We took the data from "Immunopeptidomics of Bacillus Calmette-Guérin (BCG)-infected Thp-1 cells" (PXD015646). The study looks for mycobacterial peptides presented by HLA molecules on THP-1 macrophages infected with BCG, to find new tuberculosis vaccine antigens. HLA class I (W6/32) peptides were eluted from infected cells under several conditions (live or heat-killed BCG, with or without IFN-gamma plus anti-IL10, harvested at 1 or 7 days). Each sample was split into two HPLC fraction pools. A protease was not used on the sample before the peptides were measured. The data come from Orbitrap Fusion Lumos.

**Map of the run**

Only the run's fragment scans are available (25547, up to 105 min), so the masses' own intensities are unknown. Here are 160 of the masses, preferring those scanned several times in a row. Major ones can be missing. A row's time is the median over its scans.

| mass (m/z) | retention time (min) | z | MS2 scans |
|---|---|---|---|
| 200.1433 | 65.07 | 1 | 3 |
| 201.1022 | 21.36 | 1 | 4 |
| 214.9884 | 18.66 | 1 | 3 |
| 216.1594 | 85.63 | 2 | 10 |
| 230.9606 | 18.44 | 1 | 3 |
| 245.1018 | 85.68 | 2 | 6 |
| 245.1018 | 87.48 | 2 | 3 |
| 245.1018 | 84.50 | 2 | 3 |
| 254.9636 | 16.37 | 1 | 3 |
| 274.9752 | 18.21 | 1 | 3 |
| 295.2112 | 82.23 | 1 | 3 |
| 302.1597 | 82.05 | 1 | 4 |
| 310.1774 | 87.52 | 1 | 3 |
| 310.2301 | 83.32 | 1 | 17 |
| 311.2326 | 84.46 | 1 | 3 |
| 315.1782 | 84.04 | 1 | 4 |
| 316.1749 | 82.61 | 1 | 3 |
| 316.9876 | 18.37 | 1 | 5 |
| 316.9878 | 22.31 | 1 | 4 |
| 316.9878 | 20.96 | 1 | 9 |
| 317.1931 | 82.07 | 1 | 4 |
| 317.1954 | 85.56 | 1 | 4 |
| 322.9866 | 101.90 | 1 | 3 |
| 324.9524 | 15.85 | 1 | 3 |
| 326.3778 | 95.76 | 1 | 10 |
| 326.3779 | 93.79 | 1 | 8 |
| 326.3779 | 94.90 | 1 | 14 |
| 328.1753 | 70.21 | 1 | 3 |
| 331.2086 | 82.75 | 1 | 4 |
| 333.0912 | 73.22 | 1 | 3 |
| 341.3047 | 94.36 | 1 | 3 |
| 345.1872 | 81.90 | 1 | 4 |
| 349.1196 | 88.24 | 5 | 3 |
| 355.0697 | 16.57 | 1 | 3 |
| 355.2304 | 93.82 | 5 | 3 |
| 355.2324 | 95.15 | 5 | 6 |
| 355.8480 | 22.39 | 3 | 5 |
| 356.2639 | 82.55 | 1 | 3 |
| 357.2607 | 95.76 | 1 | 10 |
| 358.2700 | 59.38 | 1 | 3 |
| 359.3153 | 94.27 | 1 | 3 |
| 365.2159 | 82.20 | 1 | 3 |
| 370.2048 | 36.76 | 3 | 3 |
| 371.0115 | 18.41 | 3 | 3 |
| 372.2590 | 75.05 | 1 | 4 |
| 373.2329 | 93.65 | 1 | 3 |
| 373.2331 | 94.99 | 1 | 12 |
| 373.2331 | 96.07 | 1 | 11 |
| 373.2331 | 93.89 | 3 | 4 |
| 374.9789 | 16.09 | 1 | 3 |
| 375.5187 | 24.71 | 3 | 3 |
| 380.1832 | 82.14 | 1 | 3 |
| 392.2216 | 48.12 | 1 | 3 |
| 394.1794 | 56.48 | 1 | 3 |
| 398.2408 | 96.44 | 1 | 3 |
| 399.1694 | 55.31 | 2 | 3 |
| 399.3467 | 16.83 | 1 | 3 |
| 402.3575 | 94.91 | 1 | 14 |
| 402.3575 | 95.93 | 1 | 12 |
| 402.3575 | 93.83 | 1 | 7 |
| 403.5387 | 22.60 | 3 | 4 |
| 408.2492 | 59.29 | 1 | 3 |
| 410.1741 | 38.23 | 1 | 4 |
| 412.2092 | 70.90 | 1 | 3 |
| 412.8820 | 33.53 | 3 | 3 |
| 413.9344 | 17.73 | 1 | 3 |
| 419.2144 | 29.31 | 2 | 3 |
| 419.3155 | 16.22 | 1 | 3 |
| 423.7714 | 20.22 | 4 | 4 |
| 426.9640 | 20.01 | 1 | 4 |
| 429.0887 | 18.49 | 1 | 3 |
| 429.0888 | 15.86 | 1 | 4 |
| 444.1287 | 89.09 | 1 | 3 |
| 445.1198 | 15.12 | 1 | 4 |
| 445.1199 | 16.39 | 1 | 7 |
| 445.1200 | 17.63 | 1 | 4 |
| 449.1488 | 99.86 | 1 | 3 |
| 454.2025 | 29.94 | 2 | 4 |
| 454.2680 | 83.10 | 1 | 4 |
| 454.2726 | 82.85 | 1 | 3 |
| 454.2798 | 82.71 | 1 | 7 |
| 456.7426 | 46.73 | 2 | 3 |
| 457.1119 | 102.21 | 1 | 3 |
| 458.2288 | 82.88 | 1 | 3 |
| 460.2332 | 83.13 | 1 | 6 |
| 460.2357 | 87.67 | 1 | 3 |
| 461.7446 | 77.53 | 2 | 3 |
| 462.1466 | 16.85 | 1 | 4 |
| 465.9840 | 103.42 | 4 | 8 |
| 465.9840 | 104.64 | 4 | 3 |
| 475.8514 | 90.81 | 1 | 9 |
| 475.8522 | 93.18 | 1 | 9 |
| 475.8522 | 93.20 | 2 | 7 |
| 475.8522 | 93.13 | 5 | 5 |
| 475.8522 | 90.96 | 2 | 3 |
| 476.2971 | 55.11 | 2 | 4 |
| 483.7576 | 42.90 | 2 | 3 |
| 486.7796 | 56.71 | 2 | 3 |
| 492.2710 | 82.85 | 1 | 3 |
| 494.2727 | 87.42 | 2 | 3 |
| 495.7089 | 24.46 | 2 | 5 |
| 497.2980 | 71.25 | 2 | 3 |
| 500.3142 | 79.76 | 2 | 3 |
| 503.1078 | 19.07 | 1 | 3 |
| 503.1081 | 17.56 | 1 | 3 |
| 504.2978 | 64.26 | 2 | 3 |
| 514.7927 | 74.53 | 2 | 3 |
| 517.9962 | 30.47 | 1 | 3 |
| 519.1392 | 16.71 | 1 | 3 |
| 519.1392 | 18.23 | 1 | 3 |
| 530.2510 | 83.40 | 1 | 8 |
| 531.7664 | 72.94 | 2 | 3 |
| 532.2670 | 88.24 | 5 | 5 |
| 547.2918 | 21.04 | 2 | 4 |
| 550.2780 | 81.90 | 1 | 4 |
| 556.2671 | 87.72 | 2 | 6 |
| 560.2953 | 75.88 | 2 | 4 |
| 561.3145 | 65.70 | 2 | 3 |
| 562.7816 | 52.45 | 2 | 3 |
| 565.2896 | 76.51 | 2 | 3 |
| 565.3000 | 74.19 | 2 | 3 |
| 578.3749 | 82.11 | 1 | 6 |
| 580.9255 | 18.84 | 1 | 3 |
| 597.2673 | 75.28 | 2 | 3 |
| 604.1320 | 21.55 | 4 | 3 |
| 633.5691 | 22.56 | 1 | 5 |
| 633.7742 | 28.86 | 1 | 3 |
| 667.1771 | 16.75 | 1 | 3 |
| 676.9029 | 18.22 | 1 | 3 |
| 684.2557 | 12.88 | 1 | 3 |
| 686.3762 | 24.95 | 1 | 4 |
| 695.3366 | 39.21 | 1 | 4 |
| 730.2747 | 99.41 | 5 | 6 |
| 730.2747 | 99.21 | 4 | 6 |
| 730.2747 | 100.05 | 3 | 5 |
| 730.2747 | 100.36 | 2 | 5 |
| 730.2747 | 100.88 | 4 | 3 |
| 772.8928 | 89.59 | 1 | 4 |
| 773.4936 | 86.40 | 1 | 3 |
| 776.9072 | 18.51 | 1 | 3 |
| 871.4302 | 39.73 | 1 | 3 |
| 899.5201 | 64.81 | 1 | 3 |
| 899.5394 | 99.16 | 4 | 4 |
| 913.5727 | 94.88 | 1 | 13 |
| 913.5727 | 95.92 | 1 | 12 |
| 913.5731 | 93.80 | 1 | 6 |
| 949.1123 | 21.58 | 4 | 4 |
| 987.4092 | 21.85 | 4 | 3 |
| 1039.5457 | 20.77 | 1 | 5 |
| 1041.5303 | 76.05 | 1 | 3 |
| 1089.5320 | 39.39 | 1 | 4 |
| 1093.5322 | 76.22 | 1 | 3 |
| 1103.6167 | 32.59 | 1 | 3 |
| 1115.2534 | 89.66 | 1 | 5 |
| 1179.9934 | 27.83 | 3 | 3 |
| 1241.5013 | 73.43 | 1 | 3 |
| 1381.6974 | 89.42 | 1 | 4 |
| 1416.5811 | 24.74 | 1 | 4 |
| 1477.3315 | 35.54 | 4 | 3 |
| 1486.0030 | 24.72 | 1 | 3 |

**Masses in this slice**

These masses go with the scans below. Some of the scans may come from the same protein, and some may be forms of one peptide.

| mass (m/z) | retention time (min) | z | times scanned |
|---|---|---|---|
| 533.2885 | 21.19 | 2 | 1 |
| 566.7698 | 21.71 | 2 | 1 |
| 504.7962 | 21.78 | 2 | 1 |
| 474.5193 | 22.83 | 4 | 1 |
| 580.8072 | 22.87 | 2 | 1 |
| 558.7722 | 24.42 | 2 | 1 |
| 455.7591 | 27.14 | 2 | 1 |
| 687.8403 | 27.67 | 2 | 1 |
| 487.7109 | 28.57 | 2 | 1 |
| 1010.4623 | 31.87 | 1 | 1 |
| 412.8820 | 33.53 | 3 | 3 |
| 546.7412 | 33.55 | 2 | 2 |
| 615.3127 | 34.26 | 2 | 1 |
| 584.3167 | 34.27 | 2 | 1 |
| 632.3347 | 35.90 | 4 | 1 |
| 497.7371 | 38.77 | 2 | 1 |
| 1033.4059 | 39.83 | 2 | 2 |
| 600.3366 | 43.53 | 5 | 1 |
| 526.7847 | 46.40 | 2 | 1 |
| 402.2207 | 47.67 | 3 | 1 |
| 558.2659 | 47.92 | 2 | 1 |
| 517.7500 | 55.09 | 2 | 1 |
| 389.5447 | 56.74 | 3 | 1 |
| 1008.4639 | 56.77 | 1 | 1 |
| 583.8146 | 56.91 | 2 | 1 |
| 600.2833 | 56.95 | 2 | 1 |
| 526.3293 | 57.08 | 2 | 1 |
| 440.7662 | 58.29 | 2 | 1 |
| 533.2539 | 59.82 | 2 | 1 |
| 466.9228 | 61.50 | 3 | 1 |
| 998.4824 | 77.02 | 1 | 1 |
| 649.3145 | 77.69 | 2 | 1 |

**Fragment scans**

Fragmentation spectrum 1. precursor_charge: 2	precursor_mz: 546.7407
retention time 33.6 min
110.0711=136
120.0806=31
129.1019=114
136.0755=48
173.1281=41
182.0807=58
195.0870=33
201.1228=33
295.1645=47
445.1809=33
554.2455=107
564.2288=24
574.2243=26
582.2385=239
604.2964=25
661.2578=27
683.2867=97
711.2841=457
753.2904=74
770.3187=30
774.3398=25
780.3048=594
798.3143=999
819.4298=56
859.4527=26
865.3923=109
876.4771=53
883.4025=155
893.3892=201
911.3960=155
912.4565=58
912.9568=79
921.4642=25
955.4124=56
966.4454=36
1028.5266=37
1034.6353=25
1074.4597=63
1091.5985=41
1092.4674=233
Best hit: HGYSHESLY
Match confidence: firm, 99%
Peak annotations: 798.3143 is b7+; 780.3048 is b7-H2O+; 711.2841 is b6+; 582.2385 is b5+; 1092.4674 is prec+; 893.3892 is b8-H2O+; 883.4025 is a8+; 911.3960 is b8+; 110.0711 is imm H; 554.2455 is a5+; 683.2867 is a6+; 182.0807 is y1+; 955.4124 is y8+; 136.0755 is imm Y; 295.1645 is y2+; 173.1281 is SL-CO internal; 445.1809 is b4+; 201.1228 is SL internal; 195.0870 is b2+; 770.3187 is a7+; 564.2288 is b5-H2O+

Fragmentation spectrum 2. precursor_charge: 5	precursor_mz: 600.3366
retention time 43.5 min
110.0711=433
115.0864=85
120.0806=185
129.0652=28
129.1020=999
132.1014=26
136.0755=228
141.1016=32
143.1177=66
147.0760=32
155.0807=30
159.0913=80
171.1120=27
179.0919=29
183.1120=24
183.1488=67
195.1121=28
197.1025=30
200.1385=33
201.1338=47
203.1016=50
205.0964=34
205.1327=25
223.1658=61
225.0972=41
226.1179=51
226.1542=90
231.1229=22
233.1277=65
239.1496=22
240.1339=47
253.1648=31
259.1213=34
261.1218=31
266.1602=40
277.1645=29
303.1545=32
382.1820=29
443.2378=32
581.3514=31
Best hit: none found

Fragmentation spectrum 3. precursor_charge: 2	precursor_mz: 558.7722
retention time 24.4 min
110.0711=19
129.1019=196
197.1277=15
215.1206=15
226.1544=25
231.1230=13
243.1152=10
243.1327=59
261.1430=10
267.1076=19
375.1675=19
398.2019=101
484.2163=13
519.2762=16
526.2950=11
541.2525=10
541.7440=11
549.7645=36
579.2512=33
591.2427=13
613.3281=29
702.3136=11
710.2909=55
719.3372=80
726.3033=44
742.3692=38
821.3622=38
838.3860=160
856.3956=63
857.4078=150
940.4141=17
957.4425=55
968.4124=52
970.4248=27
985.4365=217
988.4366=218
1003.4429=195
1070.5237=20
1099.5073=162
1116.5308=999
Best hit: KMDESKHEI
Match confidence: firm, 99%
Peak annotations: 1116.5308 is prec+; 988.4366 is y8+; 985.4365 is b8+; 838.3860 is b7-H2O+; 398.2019 is y3+; 719.3372 is b6+; 856.3956 is b7+; 243.1327 is y2-H2O+; 957.4425 is a8+; 968.4124 is b8-NH3+; 742.3692 is y6+; 549.7645 is prec-H2O++; 613.3281 is y5+; 970.4248 is y8-H2O+; 267.1076 is HE internal; 110.0711 is imm H; 375.1675 is b3+; 591.2427 is b5+; 484.2163 is b8-H2O++; 526.2950 is y4+; 702.3136 is b6-NH3+; 261.1430 is y2+; 243.1152 is b2-NH3+

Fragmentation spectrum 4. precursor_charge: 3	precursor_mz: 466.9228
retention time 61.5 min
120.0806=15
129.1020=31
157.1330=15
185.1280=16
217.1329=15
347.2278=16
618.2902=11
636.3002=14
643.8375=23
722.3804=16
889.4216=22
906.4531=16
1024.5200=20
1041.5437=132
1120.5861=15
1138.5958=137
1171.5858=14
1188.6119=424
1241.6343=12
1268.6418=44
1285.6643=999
Best hit: IPFYRGERITF
Match confidence: good, 90%
Peak annotations: 1285.6643 is y10+; 1188.6119 is y9+; 1041.5437 is y8+; 1268.6418 is y10-NH3+; 1024.5200 is y8-NH3+; 722.3804 is y6+; 120.0806 is imm F; 1171.5858 is y9-NH3+

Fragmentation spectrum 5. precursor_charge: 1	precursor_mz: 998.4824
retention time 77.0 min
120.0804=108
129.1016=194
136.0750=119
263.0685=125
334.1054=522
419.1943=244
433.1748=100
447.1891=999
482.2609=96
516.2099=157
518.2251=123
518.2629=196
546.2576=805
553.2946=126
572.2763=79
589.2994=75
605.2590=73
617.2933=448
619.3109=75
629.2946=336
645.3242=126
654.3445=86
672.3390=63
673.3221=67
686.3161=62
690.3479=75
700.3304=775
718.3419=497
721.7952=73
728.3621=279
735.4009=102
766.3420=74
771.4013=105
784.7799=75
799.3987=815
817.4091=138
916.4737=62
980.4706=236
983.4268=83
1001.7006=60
Best hit: DM[Oxidation]ALVATVY
Match confidence: firm, 99%
Peak annotations: 447.1891 is b4+; 799.3987 is b8-H2O+; 546.2576 is b5+; 700.3304 is b7-H2O+; 334.1054 is b3+; 718.3419 is b7+; 617.2933 is b6+; 419.1943 is a4+; 980.4706 is prec-H2O+; 518.2629 is a5+; 817.4091 is b8+; 553.2946 is b6-CH4SO+; 263.0685 is b2+; 136.0750 is imm Y; 482.2609 is b5-CH4SO+; 654.3445 is b7-CH4SO+; 589.2994 is a6+; 690.3479 is a7+

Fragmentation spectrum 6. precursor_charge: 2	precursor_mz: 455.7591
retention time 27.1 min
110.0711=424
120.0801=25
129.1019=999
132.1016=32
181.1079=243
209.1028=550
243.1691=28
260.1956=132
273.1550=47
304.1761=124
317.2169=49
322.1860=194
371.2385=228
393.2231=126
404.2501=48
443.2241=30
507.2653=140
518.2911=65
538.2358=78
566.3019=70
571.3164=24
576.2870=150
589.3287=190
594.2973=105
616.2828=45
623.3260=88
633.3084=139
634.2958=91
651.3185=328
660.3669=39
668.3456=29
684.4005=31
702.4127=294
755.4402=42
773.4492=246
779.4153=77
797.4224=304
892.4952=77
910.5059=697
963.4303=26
Best hit: HAIANSGKL
Match confidence: firm, 99%
Peak annotations: 910.5059 is prec+; 209.1028 is b2+; 110.0711 is imm H; 651.3185 is b7+; 702.4127 is y7+; 773.4492 is y8+; 181.1079 is a2+; 322.1860 is b3+; 589.3287 is y6+; 576.2870 is b6-H2O+; 507.2653 is b5+; 633.3084 is b7-H2O+; 260.1956 is y2+; 393.2231 is b4+; 304.1761 is b3-H2O+; 594.2973 is b6+; 634.2958 is b7-NH3+; 623.3260 is a7+; 779.4153 is b8+; 566.3019 is a6+; 518.2911 is y5+; 317.2169 is y3+; 404.2501 is y4+; 273.1550 is SGK internal; 755.4402 is y8-H2O+; 132.1016 is y1+; 684.4005 is y7-H2O+; 243.1691 is y2-NH3+; 571.3164 is y6-H2O+

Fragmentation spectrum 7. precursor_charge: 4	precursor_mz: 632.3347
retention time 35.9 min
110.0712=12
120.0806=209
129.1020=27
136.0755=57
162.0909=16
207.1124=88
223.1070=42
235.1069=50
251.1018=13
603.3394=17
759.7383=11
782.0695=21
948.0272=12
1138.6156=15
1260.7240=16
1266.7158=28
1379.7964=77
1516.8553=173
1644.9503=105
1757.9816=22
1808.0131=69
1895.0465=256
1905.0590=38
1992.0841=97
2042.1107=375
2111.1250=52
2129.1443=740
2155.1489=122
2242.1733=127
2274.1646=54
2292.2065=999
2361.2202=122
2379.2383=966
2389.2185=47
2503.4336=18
Best hit: FSYSFSYKHLKHERLRKYH
Match confidence: firm, 99%
Peak annotations: 2292.2065 is y17+; 2379.2383 is y18+; 2129.1443 is y16+; 2042.1107 is y15+; 1895.0465 is y14+; 120.0806 is imm F; 1516.8553 is y11+; 2361.2202 is y18-H2O+; 1644.9503 is y12+; 207.1124 is a2+; 1379.7964 is y10+; 1808.0131 is y13+; 136.0755 is imm Y; 2111.1250 is y16-H2O+; 235.1069 is b2+; 223.1070 is SY-CO internal; 1266.7158 is y9+; 603.3394 is y4+; 1138.6156 is y8+; 251.1018 is SY internal; 948.0272 is y14++; 110.0712 is imm H

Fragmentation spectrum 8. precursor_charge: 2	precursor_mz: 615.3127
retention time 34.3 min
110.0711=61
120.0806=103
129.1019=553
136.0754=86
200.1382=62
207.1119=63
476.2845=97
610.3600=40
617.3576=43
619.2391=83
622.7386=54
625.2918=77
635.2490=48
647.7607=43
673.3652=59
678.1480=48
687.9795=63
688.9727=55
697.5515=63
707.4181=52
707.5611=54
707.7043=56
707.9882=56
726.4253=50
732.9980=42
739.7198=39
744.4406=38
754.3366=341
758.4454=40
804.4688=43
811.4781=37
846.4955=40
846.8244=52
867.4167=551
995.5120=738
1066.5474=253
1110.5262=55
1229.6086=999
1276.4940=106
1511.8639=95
Best hit: YAKLEERTGY
Match confidence: firm, 99%
Peak annotations: 1229.6086 is prec+; 995.5120 is y8+; 867.4167 is y7+; 754.3366 is y6+; 1066.5474 is y9+; 476.2845 is b4+; 136.0754 is imm Y; 625.2918 is y5+; 207.1119 is a2+; 200.1382 is AK internal

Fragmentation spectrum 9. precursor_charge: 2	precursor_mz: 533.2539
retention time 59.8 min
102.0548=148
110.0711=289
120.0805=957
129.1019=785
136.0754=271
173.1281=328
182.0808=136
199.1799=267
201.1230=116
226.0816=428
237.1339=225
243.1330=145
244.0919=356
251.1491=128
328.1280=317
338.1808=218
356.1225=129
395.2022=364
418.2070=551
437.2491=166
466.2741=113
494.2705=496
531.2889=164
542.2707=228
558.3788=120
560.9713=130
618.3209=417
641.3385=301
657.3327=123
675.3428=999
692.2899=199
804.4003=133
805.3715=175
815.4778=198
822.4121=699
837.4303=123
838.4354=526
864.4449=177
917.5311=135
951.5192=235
Best hit: ENFGSIHVY
Match confidence: firm, 99%
Peak annotations: 675.3428 is y6+; 120.0805 is imm F; 822.4121 is y7+; 418.2070 is y3+; 226.0816 is b2-H2O+; 618.3209 is y5+; 395.2022 is GSIH internal; 244.0919 is b2+; 173.1281 is SI-CO internal; 110.0711 is imm H; 136.0754 is imm Y; 237.1339 is HV internal; 338.1808 is SIH internal; 437.2491 is SIHV internal; 531.2889 is y4+; 102.0548 is a1+; 182.0808 is y1+; 804.4003 is y7-H2O+; 251.1491 is IH internal; 657.3327 is y6-H2O+; 201.1230 is SI internal

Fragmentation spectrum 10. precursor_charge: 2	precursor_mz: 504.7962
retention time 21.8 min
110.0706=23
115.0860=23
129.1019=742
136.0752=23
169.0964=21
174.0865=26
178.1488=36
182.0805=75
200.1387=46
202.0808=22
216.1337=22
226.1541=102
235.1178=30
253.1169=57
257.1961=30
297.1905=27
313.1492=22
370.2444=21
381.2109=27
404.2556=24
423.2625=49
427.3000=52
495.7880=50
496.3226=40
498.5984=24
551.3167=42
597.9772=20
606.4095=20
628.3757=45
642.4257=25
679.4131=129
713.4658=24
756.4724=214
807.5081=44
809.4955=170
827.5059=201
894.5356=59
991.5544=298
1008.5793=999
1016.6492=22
Best hit: NSKKGLKAY
Match confidence: good, 95%
Other contenders: SNKKVAKAY [speculative, 5%]
Peak annotations, assuming the first: 1008.5793 is prec+; 756.4724 is b7+; 827.5059 is b8+; 809.4955 is b8-H2O+; 679.4131 is y6+; 182.0805 is y1+; 894.5356 is y8+; 253.1169 is y2+; 427.3000 is KKGL internal; 495.7880 is prec-H2O++; 628.3757 is b6+; 807.5081 is y7+; 551.3167 is y5+; 381.2109 is y3+; 174.0865 is a2+; 404.2556 is y7++; 136.0752 is imm Y; 202.0808 is b2+; 313.1492 is b3-NH3+; 370.2444 is GLKA internal

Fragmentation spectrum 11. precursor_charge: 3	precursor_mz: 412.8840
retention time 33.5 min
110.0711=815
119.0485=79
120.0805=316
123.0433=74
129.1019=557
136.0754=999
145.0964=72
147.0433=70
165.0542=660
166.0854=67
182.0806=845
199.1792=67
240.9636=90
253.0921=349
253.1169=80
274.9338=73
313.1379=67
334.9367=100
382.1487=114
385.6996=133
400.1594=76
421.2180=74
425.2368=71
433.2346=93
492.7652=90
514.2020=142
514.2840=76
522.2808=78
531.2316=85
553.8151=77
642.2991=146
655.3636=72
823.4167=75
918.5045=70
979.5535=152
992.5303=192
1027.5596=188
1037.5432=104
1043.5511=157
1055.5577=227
Best hit: HDFNKKLTAY
Match confidence: firm, 99%
Peak annotations: 136.0754 is imm Y; 182.0806 is y1+; 110.0711 is imm H; 253.0921 is b2+; 120.0805 is imm F; 1055.5577 is b9+; 1027.5596 is a9+; 642.2991 is b5+; 514.2020 is b4+; 385.6996 is b6++; 382.1487 is b3-H2O+; 1037.5432 is b9-H2O+; 433.2346 is b7-H2O++; 492.7652 is b8++; 253.1169 is y2+; 400.1594 is b3+; 313.1379 is b5-NH3++

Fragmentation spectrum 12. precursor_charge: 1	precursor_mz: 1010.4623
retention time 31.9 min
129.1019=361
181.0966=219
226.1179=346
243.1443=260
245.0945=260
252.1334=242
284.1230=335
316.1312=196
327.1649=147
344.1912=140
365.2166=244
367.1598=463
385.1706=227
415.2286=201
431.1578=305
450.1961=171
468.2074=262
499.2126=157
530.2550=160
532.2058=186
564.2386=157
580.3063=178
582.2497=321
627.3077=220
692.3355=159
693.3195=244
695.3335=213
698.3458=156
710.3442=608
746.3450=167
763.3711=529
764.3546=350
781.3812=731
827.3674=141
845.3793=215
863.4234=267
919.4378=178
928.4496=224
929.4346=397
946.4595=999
Best hit: M[Oxidation]PADTNKAF
Match confidence: firm, 99%
Peak annotations: 946.4595 is prec-CH4SO+; 781.3812 is b8-CH4SO+; 710.3442 is b7-CH4SO+; 367.1598 is b4-CH4SO+; 582.2497 is b6-CH4SO+; 431.1578 is b4+; 863.4234 is y8+; 468.2074 is b5-CH4SO+; 245.0945 is b2+; 365.2166 is y3+; 252.1334 is b3-CH4SO+; 181.0966 is b2-CH4SO+; 845.3793 is b8+; 695.3335 is y6+; 316.1312 is b3+; 532.2058 is b5+; 580.3063 is y5+; 827.3674 is b8-H2O+

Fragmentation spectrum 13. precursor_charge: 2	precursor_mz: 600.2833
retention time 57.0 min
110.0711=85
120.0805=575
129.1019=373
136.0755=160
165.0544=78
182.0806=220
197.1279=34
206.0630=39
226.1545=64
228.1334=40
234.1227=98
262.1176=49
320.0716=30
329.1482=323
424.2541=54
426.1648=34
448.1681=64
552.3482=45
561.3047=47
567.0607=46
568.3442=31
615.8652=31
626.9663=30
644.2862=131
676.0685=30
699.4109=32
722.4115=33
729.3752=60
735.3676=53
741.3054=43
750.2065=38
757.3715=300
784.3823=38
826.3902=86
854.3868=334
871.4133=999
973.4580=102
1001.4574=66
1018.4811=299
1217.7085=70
Best hit: unidentified

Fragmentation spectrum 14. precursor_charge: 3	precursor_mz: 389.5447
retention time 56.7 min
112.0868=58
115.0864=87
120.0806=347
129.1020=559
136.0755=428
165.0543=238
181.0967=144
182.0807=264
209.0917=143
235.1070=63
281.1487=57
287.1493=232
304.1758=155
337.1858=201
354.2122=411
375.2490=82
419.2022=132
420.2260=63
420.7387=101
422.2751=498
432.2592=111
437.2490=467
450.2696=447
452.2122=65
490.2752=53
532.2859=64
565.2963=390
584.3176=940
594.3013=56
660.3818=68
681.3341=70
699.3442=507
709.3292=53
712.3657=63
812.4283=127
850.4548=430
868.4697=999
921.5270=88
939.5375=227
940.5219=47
Best hit: EPKIDFRVY
Match confidence: firm, 99%
Peak annotations: 868.4697 is b7-H2O+; 584.3176 is y4+; 699.3442 is y5+; 437.2490 is y3+; 450.2696 is b4-H2O+; 136.0755 is imm Y; 565.2963 is b5-H2O+; 120.0806 is imm F; 182.0807 is y1+; 337.1858 is b3-H2O+; 304.1758 is FR internal; 209.0917 is b2-H2O+; 419.2022 is DFR internal; 812.4283 is y6+; 681.3341 is y5-H2O+; 532.2859 is IDFR internal; 712.3657 is b6-H2O+; 420.2260 is y3-NH3+; 112.0868 is imm R-NH3; 281.1487 is y2+; 940.5219 is y7+

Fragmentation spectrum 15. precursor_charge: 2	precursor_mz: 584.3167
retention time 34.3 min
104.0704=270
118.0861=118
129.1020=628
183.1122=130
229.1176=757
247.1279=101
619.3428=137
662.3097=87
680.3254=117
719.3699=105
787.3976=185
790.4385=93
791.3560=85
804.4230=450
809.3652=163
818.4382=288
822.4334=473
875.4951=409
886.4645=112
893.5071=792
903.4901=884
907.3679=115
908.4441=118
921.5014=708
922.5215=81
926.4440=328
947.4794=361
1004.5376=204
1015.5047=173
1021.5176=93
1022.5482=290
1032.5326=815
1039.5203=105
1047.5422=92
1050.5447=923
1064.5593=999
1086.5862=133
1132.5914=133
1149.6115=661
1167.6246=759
Best hit: no peptide assigned

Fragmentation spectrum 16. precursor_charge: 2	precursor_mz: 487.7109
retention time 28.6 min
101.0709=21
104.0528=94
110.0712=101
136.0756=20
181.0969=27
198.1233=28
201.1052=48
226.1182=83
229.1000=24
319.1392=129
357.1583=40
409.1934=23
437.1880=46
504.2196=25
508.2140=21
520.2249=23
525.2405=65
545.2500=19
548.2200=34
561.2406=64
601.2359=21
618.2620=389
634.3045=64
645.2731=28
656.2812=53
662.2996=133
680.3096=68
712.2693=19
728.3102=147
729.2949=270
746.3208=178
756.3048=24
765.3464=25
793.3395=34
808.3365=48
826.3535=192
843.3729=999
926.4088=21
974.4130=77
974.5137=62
Best hit: MPQGGGQHY
Match confidence: firm, 99%
Peak annotations: 843.3729 is y8+; 618.2620 is y6+; 729.2949 is y7-NH3+; 826.3535 is y8-NH3+; 746.3208 is y7+; 319.1392 is y2+; 110.0712 is imm H; 104.0528 is imm M; 226.1182 is PQ internal; 974.4130 is prec+; 525.2405 is PQGGGQ internal; 561.2406 is y5+; 656.2812 is b7+; 201.1052 is a2+; 357.1583 is b3+; 793.3395 is b8+; 198.1233 is PQ-CO internal; 504.2196 is y4+; 765.3464 is a8+; 229.1000 is b2+; 101.0709 is imm Q; 601.2359 is y6-NH3+; 136.0756 is imm Y

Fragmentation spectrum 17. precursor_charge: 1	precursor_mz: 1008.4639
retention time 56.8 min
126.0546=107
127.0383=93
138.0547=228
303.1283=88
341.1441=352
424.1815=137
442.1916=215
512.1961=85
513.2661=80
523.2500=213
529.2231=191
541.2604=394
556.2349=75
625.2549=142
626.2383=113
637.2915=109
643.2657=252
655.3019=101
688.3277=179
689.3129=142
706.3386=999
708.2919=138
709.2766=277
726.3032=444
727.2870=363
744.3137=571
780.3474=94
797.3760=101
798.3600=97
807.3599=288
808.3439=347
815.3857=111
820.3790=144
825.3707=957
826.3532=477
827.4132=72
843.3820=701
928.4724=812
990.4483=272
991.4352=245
Best hit: TSNPENTVF
Match confidence: firm, 99%
Peak annotations: 706.3386 is y6+; 825.3707 is b8-H2O+; 843.3820 is b8+; 744.3137 is b7+; 826.3532 is b8-NH3+; 726.3032 is b7-H2O+; 541.2604 is PENTV internal; 727.2870 is b7-NH3+; 341.1441 is NPE internal; 990.4483 is prec-H2O+; 643.2657 is b6+; 991.4352 is prec-NH3+; 442.1916 is PENT internal; 529.2231 is b5+; 688.3277 is y6-H2O+; 820.3790 is y7+; 689.3129 is y6-NH3+; 625.2549 is b6-H2O+; 626.2383 is b6-NH3+; 815.3857 is a8+; 303.1283 is b3+; 512.1961 is b5-NH3+

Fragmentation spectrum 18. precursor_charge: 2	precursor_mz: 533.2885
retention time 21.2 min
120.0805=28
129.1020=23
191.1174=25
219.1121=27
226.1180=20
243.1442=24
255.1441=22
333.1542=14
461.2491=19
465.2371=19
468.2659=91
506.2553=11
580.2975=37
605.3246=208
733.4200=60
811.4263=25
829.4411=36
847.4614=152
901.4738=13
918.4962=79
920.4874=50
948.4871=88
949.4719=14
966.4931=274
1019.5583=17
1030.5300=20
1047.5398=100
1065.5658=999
Best hit: FANKHGRHV
Match confidence: firm, 99%
Peak annotations: 1065.5658 is prec+; 605.3246 is y5+; 847.4614 is y7+; 468.2659 is y4+; 948.4871 is b8+; 918.4962 is y8+; 733.4200 is y6+; 920.4874 is a8+; 580.2975 is b5-H2O+; 120.0805 is imm F; 219.1121 is b2+; 811.4263 is b7+; 191.1174 is a2+; 255.1441 is y2+; 461.2491 is b4+; 333.1542 is b3+; 901.4738 is y8-NH3+

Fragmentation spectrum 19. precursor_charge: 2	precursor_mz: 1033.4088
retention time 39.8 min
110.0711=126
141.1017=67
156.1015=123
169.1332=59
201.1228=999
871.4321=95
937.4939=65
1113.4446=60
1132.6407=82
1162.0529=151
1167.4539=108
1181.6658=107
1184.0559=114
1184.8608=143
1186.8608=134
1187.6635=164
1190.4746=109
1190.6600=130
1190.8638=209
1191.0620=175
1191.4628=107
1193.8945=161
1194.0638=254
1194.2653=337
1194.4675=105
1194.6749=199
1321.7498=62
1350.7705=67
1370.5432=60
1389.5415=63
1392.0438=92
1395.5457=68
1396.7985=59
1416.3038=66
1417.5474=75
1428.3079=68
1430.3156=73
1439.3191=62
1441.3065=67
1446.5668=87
Best hit: no confident match

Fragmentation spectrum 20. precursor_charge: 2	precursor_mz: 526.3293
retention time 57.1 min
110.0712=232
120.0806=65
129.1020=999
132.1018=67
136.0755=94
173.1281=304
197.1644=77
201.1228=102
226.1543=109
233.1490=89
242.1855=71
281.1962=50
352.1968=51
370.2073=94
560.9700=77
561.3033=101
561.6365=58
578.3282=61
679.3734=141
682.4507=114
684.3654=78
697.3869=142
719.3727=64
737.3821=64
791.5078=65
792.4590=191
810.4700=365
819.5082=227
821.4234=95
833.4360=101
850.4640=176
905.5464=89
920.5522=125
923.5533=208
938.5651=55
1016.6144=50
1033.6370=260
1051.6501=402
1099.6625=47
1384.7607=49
Best hit: KLLFAVFTL
Match confidence: good, 90%
Peak annotations: 1051.6501 is prec+; 810.4700 is y7+; 819.5082 is b7+; 923.5533 is y8+; 792.4590 is y7-H2O+; 697.3869 is y6+; 679.3734 is y6-H2O+; 920.5522 is b8+; 233.1490 is y2+; 905.5464 is y8-H2O+; 242.1855 is b2+; 132.1018 is y1+; 120.0806 is imm F; 791.5078 is a7+

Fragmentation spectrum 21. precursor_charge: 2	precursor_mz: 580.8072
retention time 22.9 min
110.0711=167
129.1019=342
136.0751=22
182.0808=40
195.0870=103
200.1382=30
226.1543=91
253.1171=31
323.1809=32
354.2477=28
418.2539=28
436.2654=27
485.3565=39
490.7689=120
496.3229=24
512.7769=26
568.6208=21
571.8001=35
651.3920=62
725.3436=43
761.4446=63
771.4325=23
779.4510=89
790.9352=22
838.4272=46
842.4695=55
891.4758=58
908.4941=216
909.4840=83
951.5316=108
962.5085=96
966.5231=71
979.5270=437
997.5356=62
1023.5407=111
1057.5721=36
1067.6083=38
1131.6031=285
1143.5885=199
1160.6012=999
Best hit: HGKISKQEAY
Match confidence: firm, 99%
Peak annotations: 1160.6012 is prec+; 979.5270 is b9+; 908.4941 is b8+; 110.0711 is imm H; 1023.5407 is y9+; 951.5316 is a9+; 195.0870 is b2+; 962.5085 is b9-NH3+; 779.4510 is b7+; 966.5231 is y8+; 761.4446 is b7-H2O+; 651.3920 is b6+; 838.4272 is y7+; 725.3436 is y6+; 182.0808 is y1+; 571.8001 is prec-H2O++; 323.1809 is b3+; 253.1171 is y2+; 418.2539 is b4-H2O+; 436.2654 is b4+; 136.0751 is imm Y

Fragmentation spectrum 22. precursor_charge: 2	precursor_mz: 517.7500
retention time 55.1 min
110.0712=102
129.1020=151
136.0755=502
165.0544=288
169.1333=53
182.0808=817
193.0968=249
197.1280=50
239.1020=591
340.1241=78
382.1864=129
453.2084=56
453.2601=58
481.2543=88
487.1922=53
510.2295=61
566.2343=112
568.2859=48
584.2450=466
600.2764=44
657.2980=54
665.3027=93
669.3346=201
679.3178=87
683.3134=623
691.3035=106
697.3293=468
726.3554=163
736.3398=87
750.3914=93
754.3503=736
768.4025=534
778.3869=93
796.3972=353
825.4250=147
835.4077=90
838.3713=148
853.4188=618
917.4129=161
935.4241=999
Best hit: VPFHSDLGY
Match confidence: firm, 99%
Peak annotations: 935.4241 is y8+; 182.0808 is y1+; 683.3134 is b6+; 853.4188 is b8+; 239.1020 is y2+; 768.4025 is a7+; 136.0755 is imm Y; 697.3293 is PFHSDL internal; 584.2450 is PFHSD internal; 796.3972 is b7+; 917.4129 is y8-H2O+; 838.3713 is y7+; 825.4250 is a8+; 382.1864 is PFH internal; 691.3035 is y6+; 110.0712 is imm H; 778.3869 is b7-H2O+; 665.3027 is b6-H2O+; 835.4077 is b8-H2O+; 481.2543 is b4+; 340.1241 is HSD internal; 453.2601 is a4+; 453.2084 is HSDL internal; 169.1333 is a2+; 487.1922 is FHSD internal; 197.1280 is b2+; 568.2859 is b5+

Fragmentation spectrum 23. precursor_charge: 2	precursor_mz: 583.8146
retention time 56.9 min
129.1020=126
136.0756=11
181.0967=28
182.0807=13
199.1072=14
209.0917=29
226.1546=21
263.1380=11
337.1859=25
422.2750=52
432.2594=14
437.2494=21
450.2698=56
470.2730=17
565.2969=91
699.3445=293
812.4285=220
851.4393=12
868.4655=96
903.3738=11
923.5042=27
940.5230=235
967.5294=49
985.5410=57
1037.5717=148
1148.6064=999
Same neutral mass as scan 14, in a different charge state and at about the same time. Recurring here: that scan's y1+, y3+, y5+, y6+ and y7+.
Best hit: EPKIDFRVY
Match confidence: firm, 99%
Peak annotations: 699.3445 is y5+; 940.5230 is y7+; 812.4285 is y6+; 1037.5717 is y8+; 868.4655 is b7-H2O+; 565.2969 is b5-H2O+; 985.5410 is b8+; 450.2698 is b4-H2O+; 967.5294 is b8-H2O+; 209.0917 is b2-H2O+; 923.5042 is y7-NH3+; 337.1859 is b3-H2O+; 226.1546 is PK internal; 437.2494 is y3+; 199.1072 is a2+; 182.0807 is y1+; 136.0756 is imm Y; 263.1380 is y2-H2O+

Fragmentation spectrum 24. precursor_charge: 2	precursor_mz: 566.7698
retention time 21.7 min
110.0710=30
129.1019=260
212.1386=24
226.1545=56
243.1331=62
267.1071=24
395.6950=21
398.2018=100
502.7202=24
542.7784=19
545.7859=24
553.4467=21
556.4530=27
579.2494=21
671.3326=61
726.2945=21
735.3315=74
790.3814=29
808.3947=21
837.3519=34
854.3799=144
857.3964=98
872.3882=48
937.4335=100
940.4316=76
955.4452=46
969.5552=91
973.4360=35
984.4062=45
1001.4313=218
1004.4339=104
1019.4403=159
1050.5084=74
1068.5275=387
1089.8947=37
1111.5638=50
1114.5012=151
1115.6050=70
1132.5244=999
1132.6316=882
Relative to scan 3, this peptide measures about 16.00 Da heavier. Shared peaks include scan 3's y3+. Moved by the same mass: that scan's b6+ to 735.3315, b7+ to 872.3882, b8+ to 1001.4313, y8+ to 1004.4339.
Best hit: KM[Oxidation]DESKHEI
Match confidence: firm, 99%
Peak annotations: 1132.5244 is prec+; 1001.4313 is b8+; 854.3799 is b7-H2O+; 1004.4339 is y8+; 937.4335 is b8-CH4SO+; 398.2018 is y3+; 857.3964 is y7+; 940.4316 is y8-CH4SO+; 735.3315 is b6+; 243.1331 is y2-H2O+; 671.3326 is b6-CH4SO+; 872.3882 is b7+; 984.4062 is b8-NH3+; 973.4360 is a8+; 110.0710 is imm H; 502.7202 is y8++; 212.1386 is b2-CH4SO+; 808.3947 is b7-CH4SO+

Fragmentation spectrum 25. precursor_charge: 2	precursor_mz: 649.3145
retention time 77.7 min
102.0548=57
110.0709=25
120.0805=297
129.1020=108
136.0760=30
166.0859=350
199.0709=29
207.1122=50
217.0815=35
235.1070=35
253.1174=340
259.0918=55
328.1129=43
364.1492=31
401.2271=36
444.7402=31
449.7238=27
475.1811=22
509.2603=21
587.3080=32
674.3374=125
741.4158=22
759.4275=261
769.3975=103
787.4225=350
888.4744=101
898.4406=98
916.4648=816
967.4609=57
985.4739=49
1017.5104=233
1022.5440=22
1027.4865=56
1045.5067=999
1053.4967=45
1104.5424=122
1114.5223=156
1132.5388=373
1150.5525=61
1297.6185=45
Best hit: FPRWSIEESF
Match confidence: firm, 99%
Peak annotations: 1045.5067 is b8+; 916.4648 is b7+; 1132.5388 is b9+; 166.0859 is y1+; 787.4225 is b6+; 253.1174 is y2+; 120.0805 is imm F; 759.4275 is a6+; 1017.5104 is a8+; 1114.5223 is b9-H2O+; 674.3374 is b5+; 1104.5424 is a9+; 769.3975 is PRWSIE internal; 888.4744 is a7+; 1150.5525 is y9+; 102.0548 is imm E; 259.0918 is EE internal; 1297.6185 is prec+; 1053.4967 is y8+; 401.2271 is b3+; 217.0815 is ES internal; 235.1070 is y2-H2O+; 587.3080 is b4+; 364.1492 is y3-H2O+; 199.0709 is ES-H2O internal

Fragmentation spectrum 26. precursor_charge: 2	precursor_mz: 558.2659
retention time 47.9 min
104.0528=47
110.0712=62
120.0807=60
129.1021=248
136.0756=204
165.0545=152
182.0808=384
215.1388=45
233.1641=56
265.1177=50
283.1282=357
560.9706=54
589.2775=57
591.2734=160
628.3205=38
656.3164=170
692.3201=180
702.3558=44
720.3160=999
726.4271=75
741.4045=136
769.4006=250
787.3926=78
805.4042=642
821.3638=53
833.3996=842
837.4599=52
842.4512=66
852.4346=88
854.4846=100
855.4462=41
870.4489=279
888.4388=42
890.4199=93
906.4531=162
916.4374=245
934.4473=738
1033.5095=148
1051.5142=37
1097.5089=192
Best hit: M[Oxidation]GRVMELTY
Match confidence: tentative, 60%
Other contenders: MGRVM[Oxidation]ELTY [speculative, 35%]
Peak annotations, assuming the first: 720.3160 is b6+; 833.3996 is b7+; 934.4473 is b8+; 805.4042 is a7+; 182.0808 is y1+; 283.1282 is y2+; 870.4489 is b8-CH4SO+; 769.4006 is b7-CH4SO+; 916.4374 is b8-H2O+; 136.0756 is imm Y; 692.3201 is a6+; 656.3164 is b6-CH4SO+; 906.4531 is a8+; 591.2734 is b5+; 265.1177 is y2-H2O+; 104.0528 is imm M; 215.1388 is LT internal

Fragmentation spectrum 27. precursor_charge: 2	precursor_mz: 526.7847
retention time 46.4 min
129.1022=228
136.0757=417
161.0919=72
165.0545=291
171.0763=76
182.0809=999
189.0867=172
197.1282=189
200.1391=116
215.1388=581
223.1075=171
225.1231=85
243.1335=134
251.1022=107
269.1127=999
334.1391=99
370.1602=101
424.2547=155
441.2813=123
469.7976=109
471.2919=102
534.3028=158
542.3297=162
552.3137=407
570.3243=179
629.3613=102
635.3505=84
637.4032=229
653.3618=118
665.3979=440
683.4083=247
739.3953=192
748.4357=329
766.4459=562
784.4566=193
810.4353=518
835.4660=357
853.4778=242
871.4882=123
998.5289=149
Best hit: ELAKQITSY
Match confidence: firm, 99%
Peak annotations: 182.0809 is y1+; 269.1127 is y2+; 215.1388 is a2+; 766.4459 is b7-H2O+; 810.4353 is y7+; 665.3979 is b6-H2O+; 136.0757 is imm Y; 552.3137 is b5-H2O+; 683.4083 is b6+; 853.4778 is b8-H2O+; 784.4566 is b7+; 739.3953 is y6+; 570.3243 is b5+; 189.0867 is TS internal; 542.3297 is a5+; 424.2547 is b4-H2O+; 243.1335 is b2+; 871.4882 is b8+; 441.2813 is LAKQ internal; 200.1391 is AK internal; 251.1022 is y2-H2O+; 471.2919 is KQIT internal; 370.1602 is y3+; 225.1231 is b2-H2O+; 171.0763 is TS-H2O internal; 161.0919 is TS-CO internal

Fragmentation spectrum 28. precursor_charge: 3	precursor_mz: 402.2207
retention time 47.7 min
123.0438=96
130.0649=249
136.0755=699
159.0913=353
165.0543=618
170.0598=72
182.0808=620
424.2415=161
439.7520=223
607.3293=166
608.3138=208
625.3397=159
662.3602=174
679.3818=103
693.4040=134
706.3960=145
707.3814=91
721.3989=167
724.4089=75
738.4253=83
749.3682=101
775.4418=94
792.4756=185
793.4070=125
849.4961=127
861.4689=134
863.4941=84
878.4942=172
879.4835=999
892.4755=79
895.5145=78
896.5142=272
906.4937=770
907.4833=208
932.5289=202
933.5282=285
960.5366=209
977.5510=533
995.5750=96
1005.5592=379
Best hit: QPRKDLWVY
Match confidence: good, 90%
Peak annotations: 906.4937 is b7-H2O+; 136.0755 is imm Y; 182.0808 is y1+; 1005.5592 is b8-H2O+; 159.0913 is imm W; 608.3138 is b5-NH3+; 907.4833 is b7-NH3+; 721.3989 is b6-NH3+; 607.3293 is b5-H2O+; 625.3397 is b5+; 738.4253 is b6+

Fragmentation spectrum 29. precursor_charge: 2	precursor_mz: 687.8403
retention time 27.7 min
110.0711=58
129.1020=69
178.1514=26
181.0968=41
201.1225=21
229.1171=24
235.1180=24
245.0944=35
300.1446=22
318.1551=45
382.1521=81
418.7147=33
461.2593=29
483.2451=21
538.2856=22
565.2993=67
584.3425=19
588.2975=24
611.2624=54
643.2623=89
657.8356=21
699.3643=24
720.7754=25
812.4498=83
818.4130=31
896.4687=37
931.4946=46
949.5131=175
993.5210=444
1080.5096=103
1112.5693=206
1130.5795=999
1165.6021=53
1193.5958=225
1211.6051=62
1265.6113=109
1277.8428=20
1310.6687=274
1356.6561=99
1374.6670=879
Best hit: M[Oxidation]PHPETKKDLY
Match confidence: firm, 99%
Peak annotations: 1130.5795 is y9+; 1374.6670 is prec+; 993.5210 is y8+; 1193.5958 is b10+; 1112.5693 is y9-H2O+; 1080.5096 is b9+; 382.1521 is b3+; 110.0711 is imm H; 1165.6021 is a10+; 318.1551 is b3-CH4SO+; 181.0968 is b2-CH4SO+; 896.4687 is y7+; 245.0944 is b2+; 235.1180 is PH internal; 588.2975 is b10-H2O++; 699.3643 is PETKKD internal; 229.1171 is DL internal; 538.2856 is y4+; 201.1225 is DL-CO internal; 483.2451 is b8++

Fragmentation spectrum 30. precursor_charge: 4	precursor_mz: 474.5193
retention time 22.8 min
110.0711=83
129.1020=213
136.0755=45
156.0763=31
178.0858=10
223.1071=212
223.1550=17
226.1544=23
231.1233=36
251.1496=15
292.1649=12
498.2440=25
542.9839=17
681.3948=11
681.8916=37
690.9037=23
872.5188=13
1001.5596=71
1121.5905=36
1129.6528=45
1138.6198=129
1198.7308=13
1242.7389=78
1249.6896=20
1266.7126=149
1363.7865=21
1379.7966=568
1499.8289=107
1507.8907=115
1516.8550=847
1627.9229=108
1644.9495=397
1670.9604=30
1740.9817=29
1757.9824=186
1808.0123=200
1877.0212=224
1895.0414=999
Compared with scan 7, the neutral mass is about 631.26 Da lighter. Recurring here: scan 7's y8+, y9+, y10+, y11+, y12+ and y13+.
Best hit: SYKHLKHERLRKYH
Match confidence: firm, 99%
Peak annotations: 1895.0414 is prec+; 1516.8550 is y11+; 1379.7966 is y10+; 1644.9495 is y12+; 223.1071 is a2+; 1808.0123 is y13+; 1266.7126 is y9+; 1138.6198 is y8+; 1627.9229 is y12-NH3+; 1499.8289 is y11-NH3+; 110.0711 is imm H; 1001.5596 is y7+; 136.0755 is imm Y; 681.8916 is y10-NH3++; 1121.5905 is y8-NH3+; 156.0763 is y1+; 498.2440 is b4-H2O+; 1249.6896 is y9-NH3+; 223.1550 is HL-CO internal; 251.1496 is HL internal; 872.5188 is y6+; 292.1649 is YK internal; 681.3948 is y10-H2O++

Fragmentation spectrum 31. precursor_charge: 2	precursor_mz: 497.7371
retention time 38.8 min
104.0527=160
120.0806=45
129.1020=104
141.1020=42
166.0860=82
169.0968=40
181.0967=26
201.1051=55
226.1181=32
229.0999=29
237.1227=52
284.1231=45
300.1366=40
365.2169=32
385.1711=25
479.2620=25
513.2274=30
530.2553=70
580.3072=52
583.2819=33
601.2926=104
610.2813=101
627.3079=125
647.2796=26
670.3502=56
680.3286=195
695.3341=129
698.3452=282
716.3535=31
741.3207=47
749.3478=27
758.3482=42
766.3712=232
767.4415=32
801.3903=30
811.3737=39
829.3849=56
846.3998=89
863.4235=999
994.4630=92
Compared with scan 12, this peptide measures about 16.00 Da lighter. Recurring here: that scan's y3+, y5+, y6+ and y8+. Moved by the same mass: scan 12's b2+ to 229.0999, b3+ to 300.1366, b8+ to 829.3849.
Best hit: MPADTNKAF
Match confidence: firm, 99%
Peak annotations: 863.4235 is y8+; 766.3712 is y7+; 104.0527 is imm M; 695.3341 is y6+; 627.3079 is PADTNK internal; 994.4630 is prec+; 846.3998 is y8-NH3+; 166.0860 is y1+; 829.3849 is b8+; 201.1051 is a2+; 580.3072 is y5+; 237.1227 is y2+; 741.3207 is b7-NH3+; 120.0806 is imm F; 284.1231 is PAD internal; 758.3482 is b7+; 141.1020 is PA-CO internal; 300.1366 is b3+; 169.0968 is PA internal; 811.3737 is b8-H2O+; 365.2169 is y3+; 801.3903 is a8+; 229.0999 is b2+; 749.3478 is y7-NH3+; 479.2620 is y4+; 385.1711 is PADT internal

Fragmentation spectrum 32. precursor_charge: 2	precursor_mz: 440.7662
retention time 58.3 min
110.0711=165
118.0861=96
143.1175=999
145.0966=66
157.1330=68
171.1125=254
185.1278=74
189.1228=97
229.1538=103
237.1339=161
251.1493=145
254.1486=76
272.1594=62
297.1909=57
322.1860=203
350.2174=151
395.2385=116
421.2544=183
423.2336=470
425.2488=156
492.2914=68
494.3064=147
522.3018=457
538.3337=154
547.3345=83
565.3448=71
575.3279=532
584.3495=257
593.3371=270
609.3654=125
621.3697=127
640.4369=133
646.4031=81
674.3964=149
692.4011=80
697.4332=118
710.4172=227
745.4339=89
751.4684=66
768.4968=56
Best hit: GLTALHVAV
Match confidence: firm, 99%
Peak annotations: 143.1175 is a2+; 575.3279 is b6-H2O+; 423.2336 is TALH internal; 593.3371 is b6+; 171.1125 is b2+; 710.4172 is y7+; 322.1860 is ALH internal; 421.2544 is ALHV internal; 110.0711 is imm H; 237.1339 is HV internal; 425.2488 is y4+; 538.3337 is y5+; 350.2174 is LHV internal; 674.3964 is b7-H2O+; 251.1493 is LH internal; 609.3654 is y6+; 189.1228 is y2+; 118.0861 is y1+; 745.4339 is b8-H2O+; 692.4011 is b7+; 254.1486 is b3-H2O+; 185.1278 is AL internal; 565.3448 is a6+; 157.1330 is AL-CO internal; 272.1594 is b3+

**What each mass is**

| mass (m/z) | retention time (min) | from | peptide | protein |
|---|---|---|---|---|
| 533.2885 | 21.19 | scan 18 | FANKHGRHV | PDE4DIP |
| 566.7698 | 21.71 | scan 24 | KM[Oxidation]DESKHEI | TLN1 |
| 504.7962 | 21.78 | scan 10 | NSKKGLKAY | PDE4DIP |
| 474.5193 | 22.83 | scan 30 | SYKHLKHERLRKYH | ATP5MF |
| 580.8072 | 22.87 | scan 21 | HGKISKQEAY | RASA1 |
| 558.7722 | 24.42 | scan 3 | KMDESKHEI | TLN1 |
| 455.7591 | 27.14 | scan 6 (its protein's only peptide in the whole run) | HAIANSGKL | PARN (rests on one peptide) |
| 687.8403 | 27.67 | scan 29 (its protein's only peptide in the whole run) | M[Oxidation]PHPETKKDLY | PAPSS2 (rests on one peptide) |
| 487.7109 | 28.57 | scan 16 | MPQGGGQHY | SS18 |
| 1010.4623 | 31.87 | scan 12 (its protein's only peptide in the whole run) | M[Oxidation]PADTNKAF | EMC3 (rests on one peptide) |
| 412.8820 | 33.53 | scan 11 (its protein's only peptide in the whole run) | HDFNKKLTAY | ITM2B (rests on one peptide) |
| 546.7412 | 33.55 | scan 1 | HGYSHESLY | SLC39A7 |
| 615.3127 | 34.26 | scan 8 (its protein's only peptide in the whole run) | YAKLEERTGY | ZRANB2 (rests on one peptide) |
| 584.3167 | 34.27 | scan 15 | no label | - |
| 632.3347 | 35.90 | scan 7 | FSYSFSYKHLKHERLRKYH | ATP5MF |
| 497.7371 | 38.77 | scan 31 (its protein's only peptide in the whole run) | MPADTNKAF | EMC3 (rests on one peptide) |
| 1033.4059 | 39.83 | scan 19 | no label | - |
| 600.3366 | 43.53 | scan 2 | no label | - |
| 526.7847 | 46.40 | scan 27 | ELAKQITSY | CCT8 |
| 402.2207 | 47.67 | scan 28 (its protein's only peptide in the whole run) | QPRKDLWVY | KBTBD7 (rests on one peptide) |
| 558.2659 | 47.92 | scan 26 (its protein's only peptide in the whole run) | M[Oxidation]GRVMELTY (site uncertain) | MPEG1 (rests on one peptide) |
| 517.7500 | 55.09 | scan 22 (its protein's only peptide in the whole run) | VPFHSDLGY | ABHD12 (rests on one peptide) |
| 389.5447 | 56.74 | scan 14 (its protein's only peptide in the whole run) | EPKIDFRVY | TRPS1 (rests on one peptide) |
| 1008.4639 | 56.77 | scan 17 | TSNPENTVF | HSPA5 |
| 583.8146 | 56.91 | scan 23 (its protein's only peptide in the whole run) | EPKIDFRVY | TRPS1 (rests on one peptide) |
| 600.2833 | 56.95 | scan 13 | no label | - |
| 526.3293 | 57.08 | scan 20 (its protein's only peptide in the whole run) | KLLFAVFTL | OR4C5 (rests on one peptide) |
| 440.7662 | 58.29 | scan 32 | GLTALHVAV | BCL3 |
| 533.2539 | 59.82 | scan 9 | ENFGSIHVY | GNPAT |
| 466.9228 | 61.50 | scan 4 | IPFYRGERITF | NOMO1 (or a close relative) |
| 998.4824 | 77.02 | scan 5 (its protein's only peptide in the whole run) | DM[Oxidation]ALVATVY | TSR1 (rests on one peptide) |
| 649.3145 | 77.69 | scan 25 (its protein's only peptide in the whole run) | FPRWSIEESF | FNIP1 (rests on one peptide) |

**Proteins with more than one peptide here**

- Scans 7 and 30: 2 peptides of ATP synthase F(0) complex subunit f, mitochondrial (ATP5MF, P56134, Homo sapiens). These scans cover residues 76-94 of its 94 residues.
- Scans 10 and 18: 2 peptides of Myomegalin (PDE4DIP, Q5VU43, Homo sapiens). These scans cover residues 2022-2030 and 2172-2180 of its 2346 residues.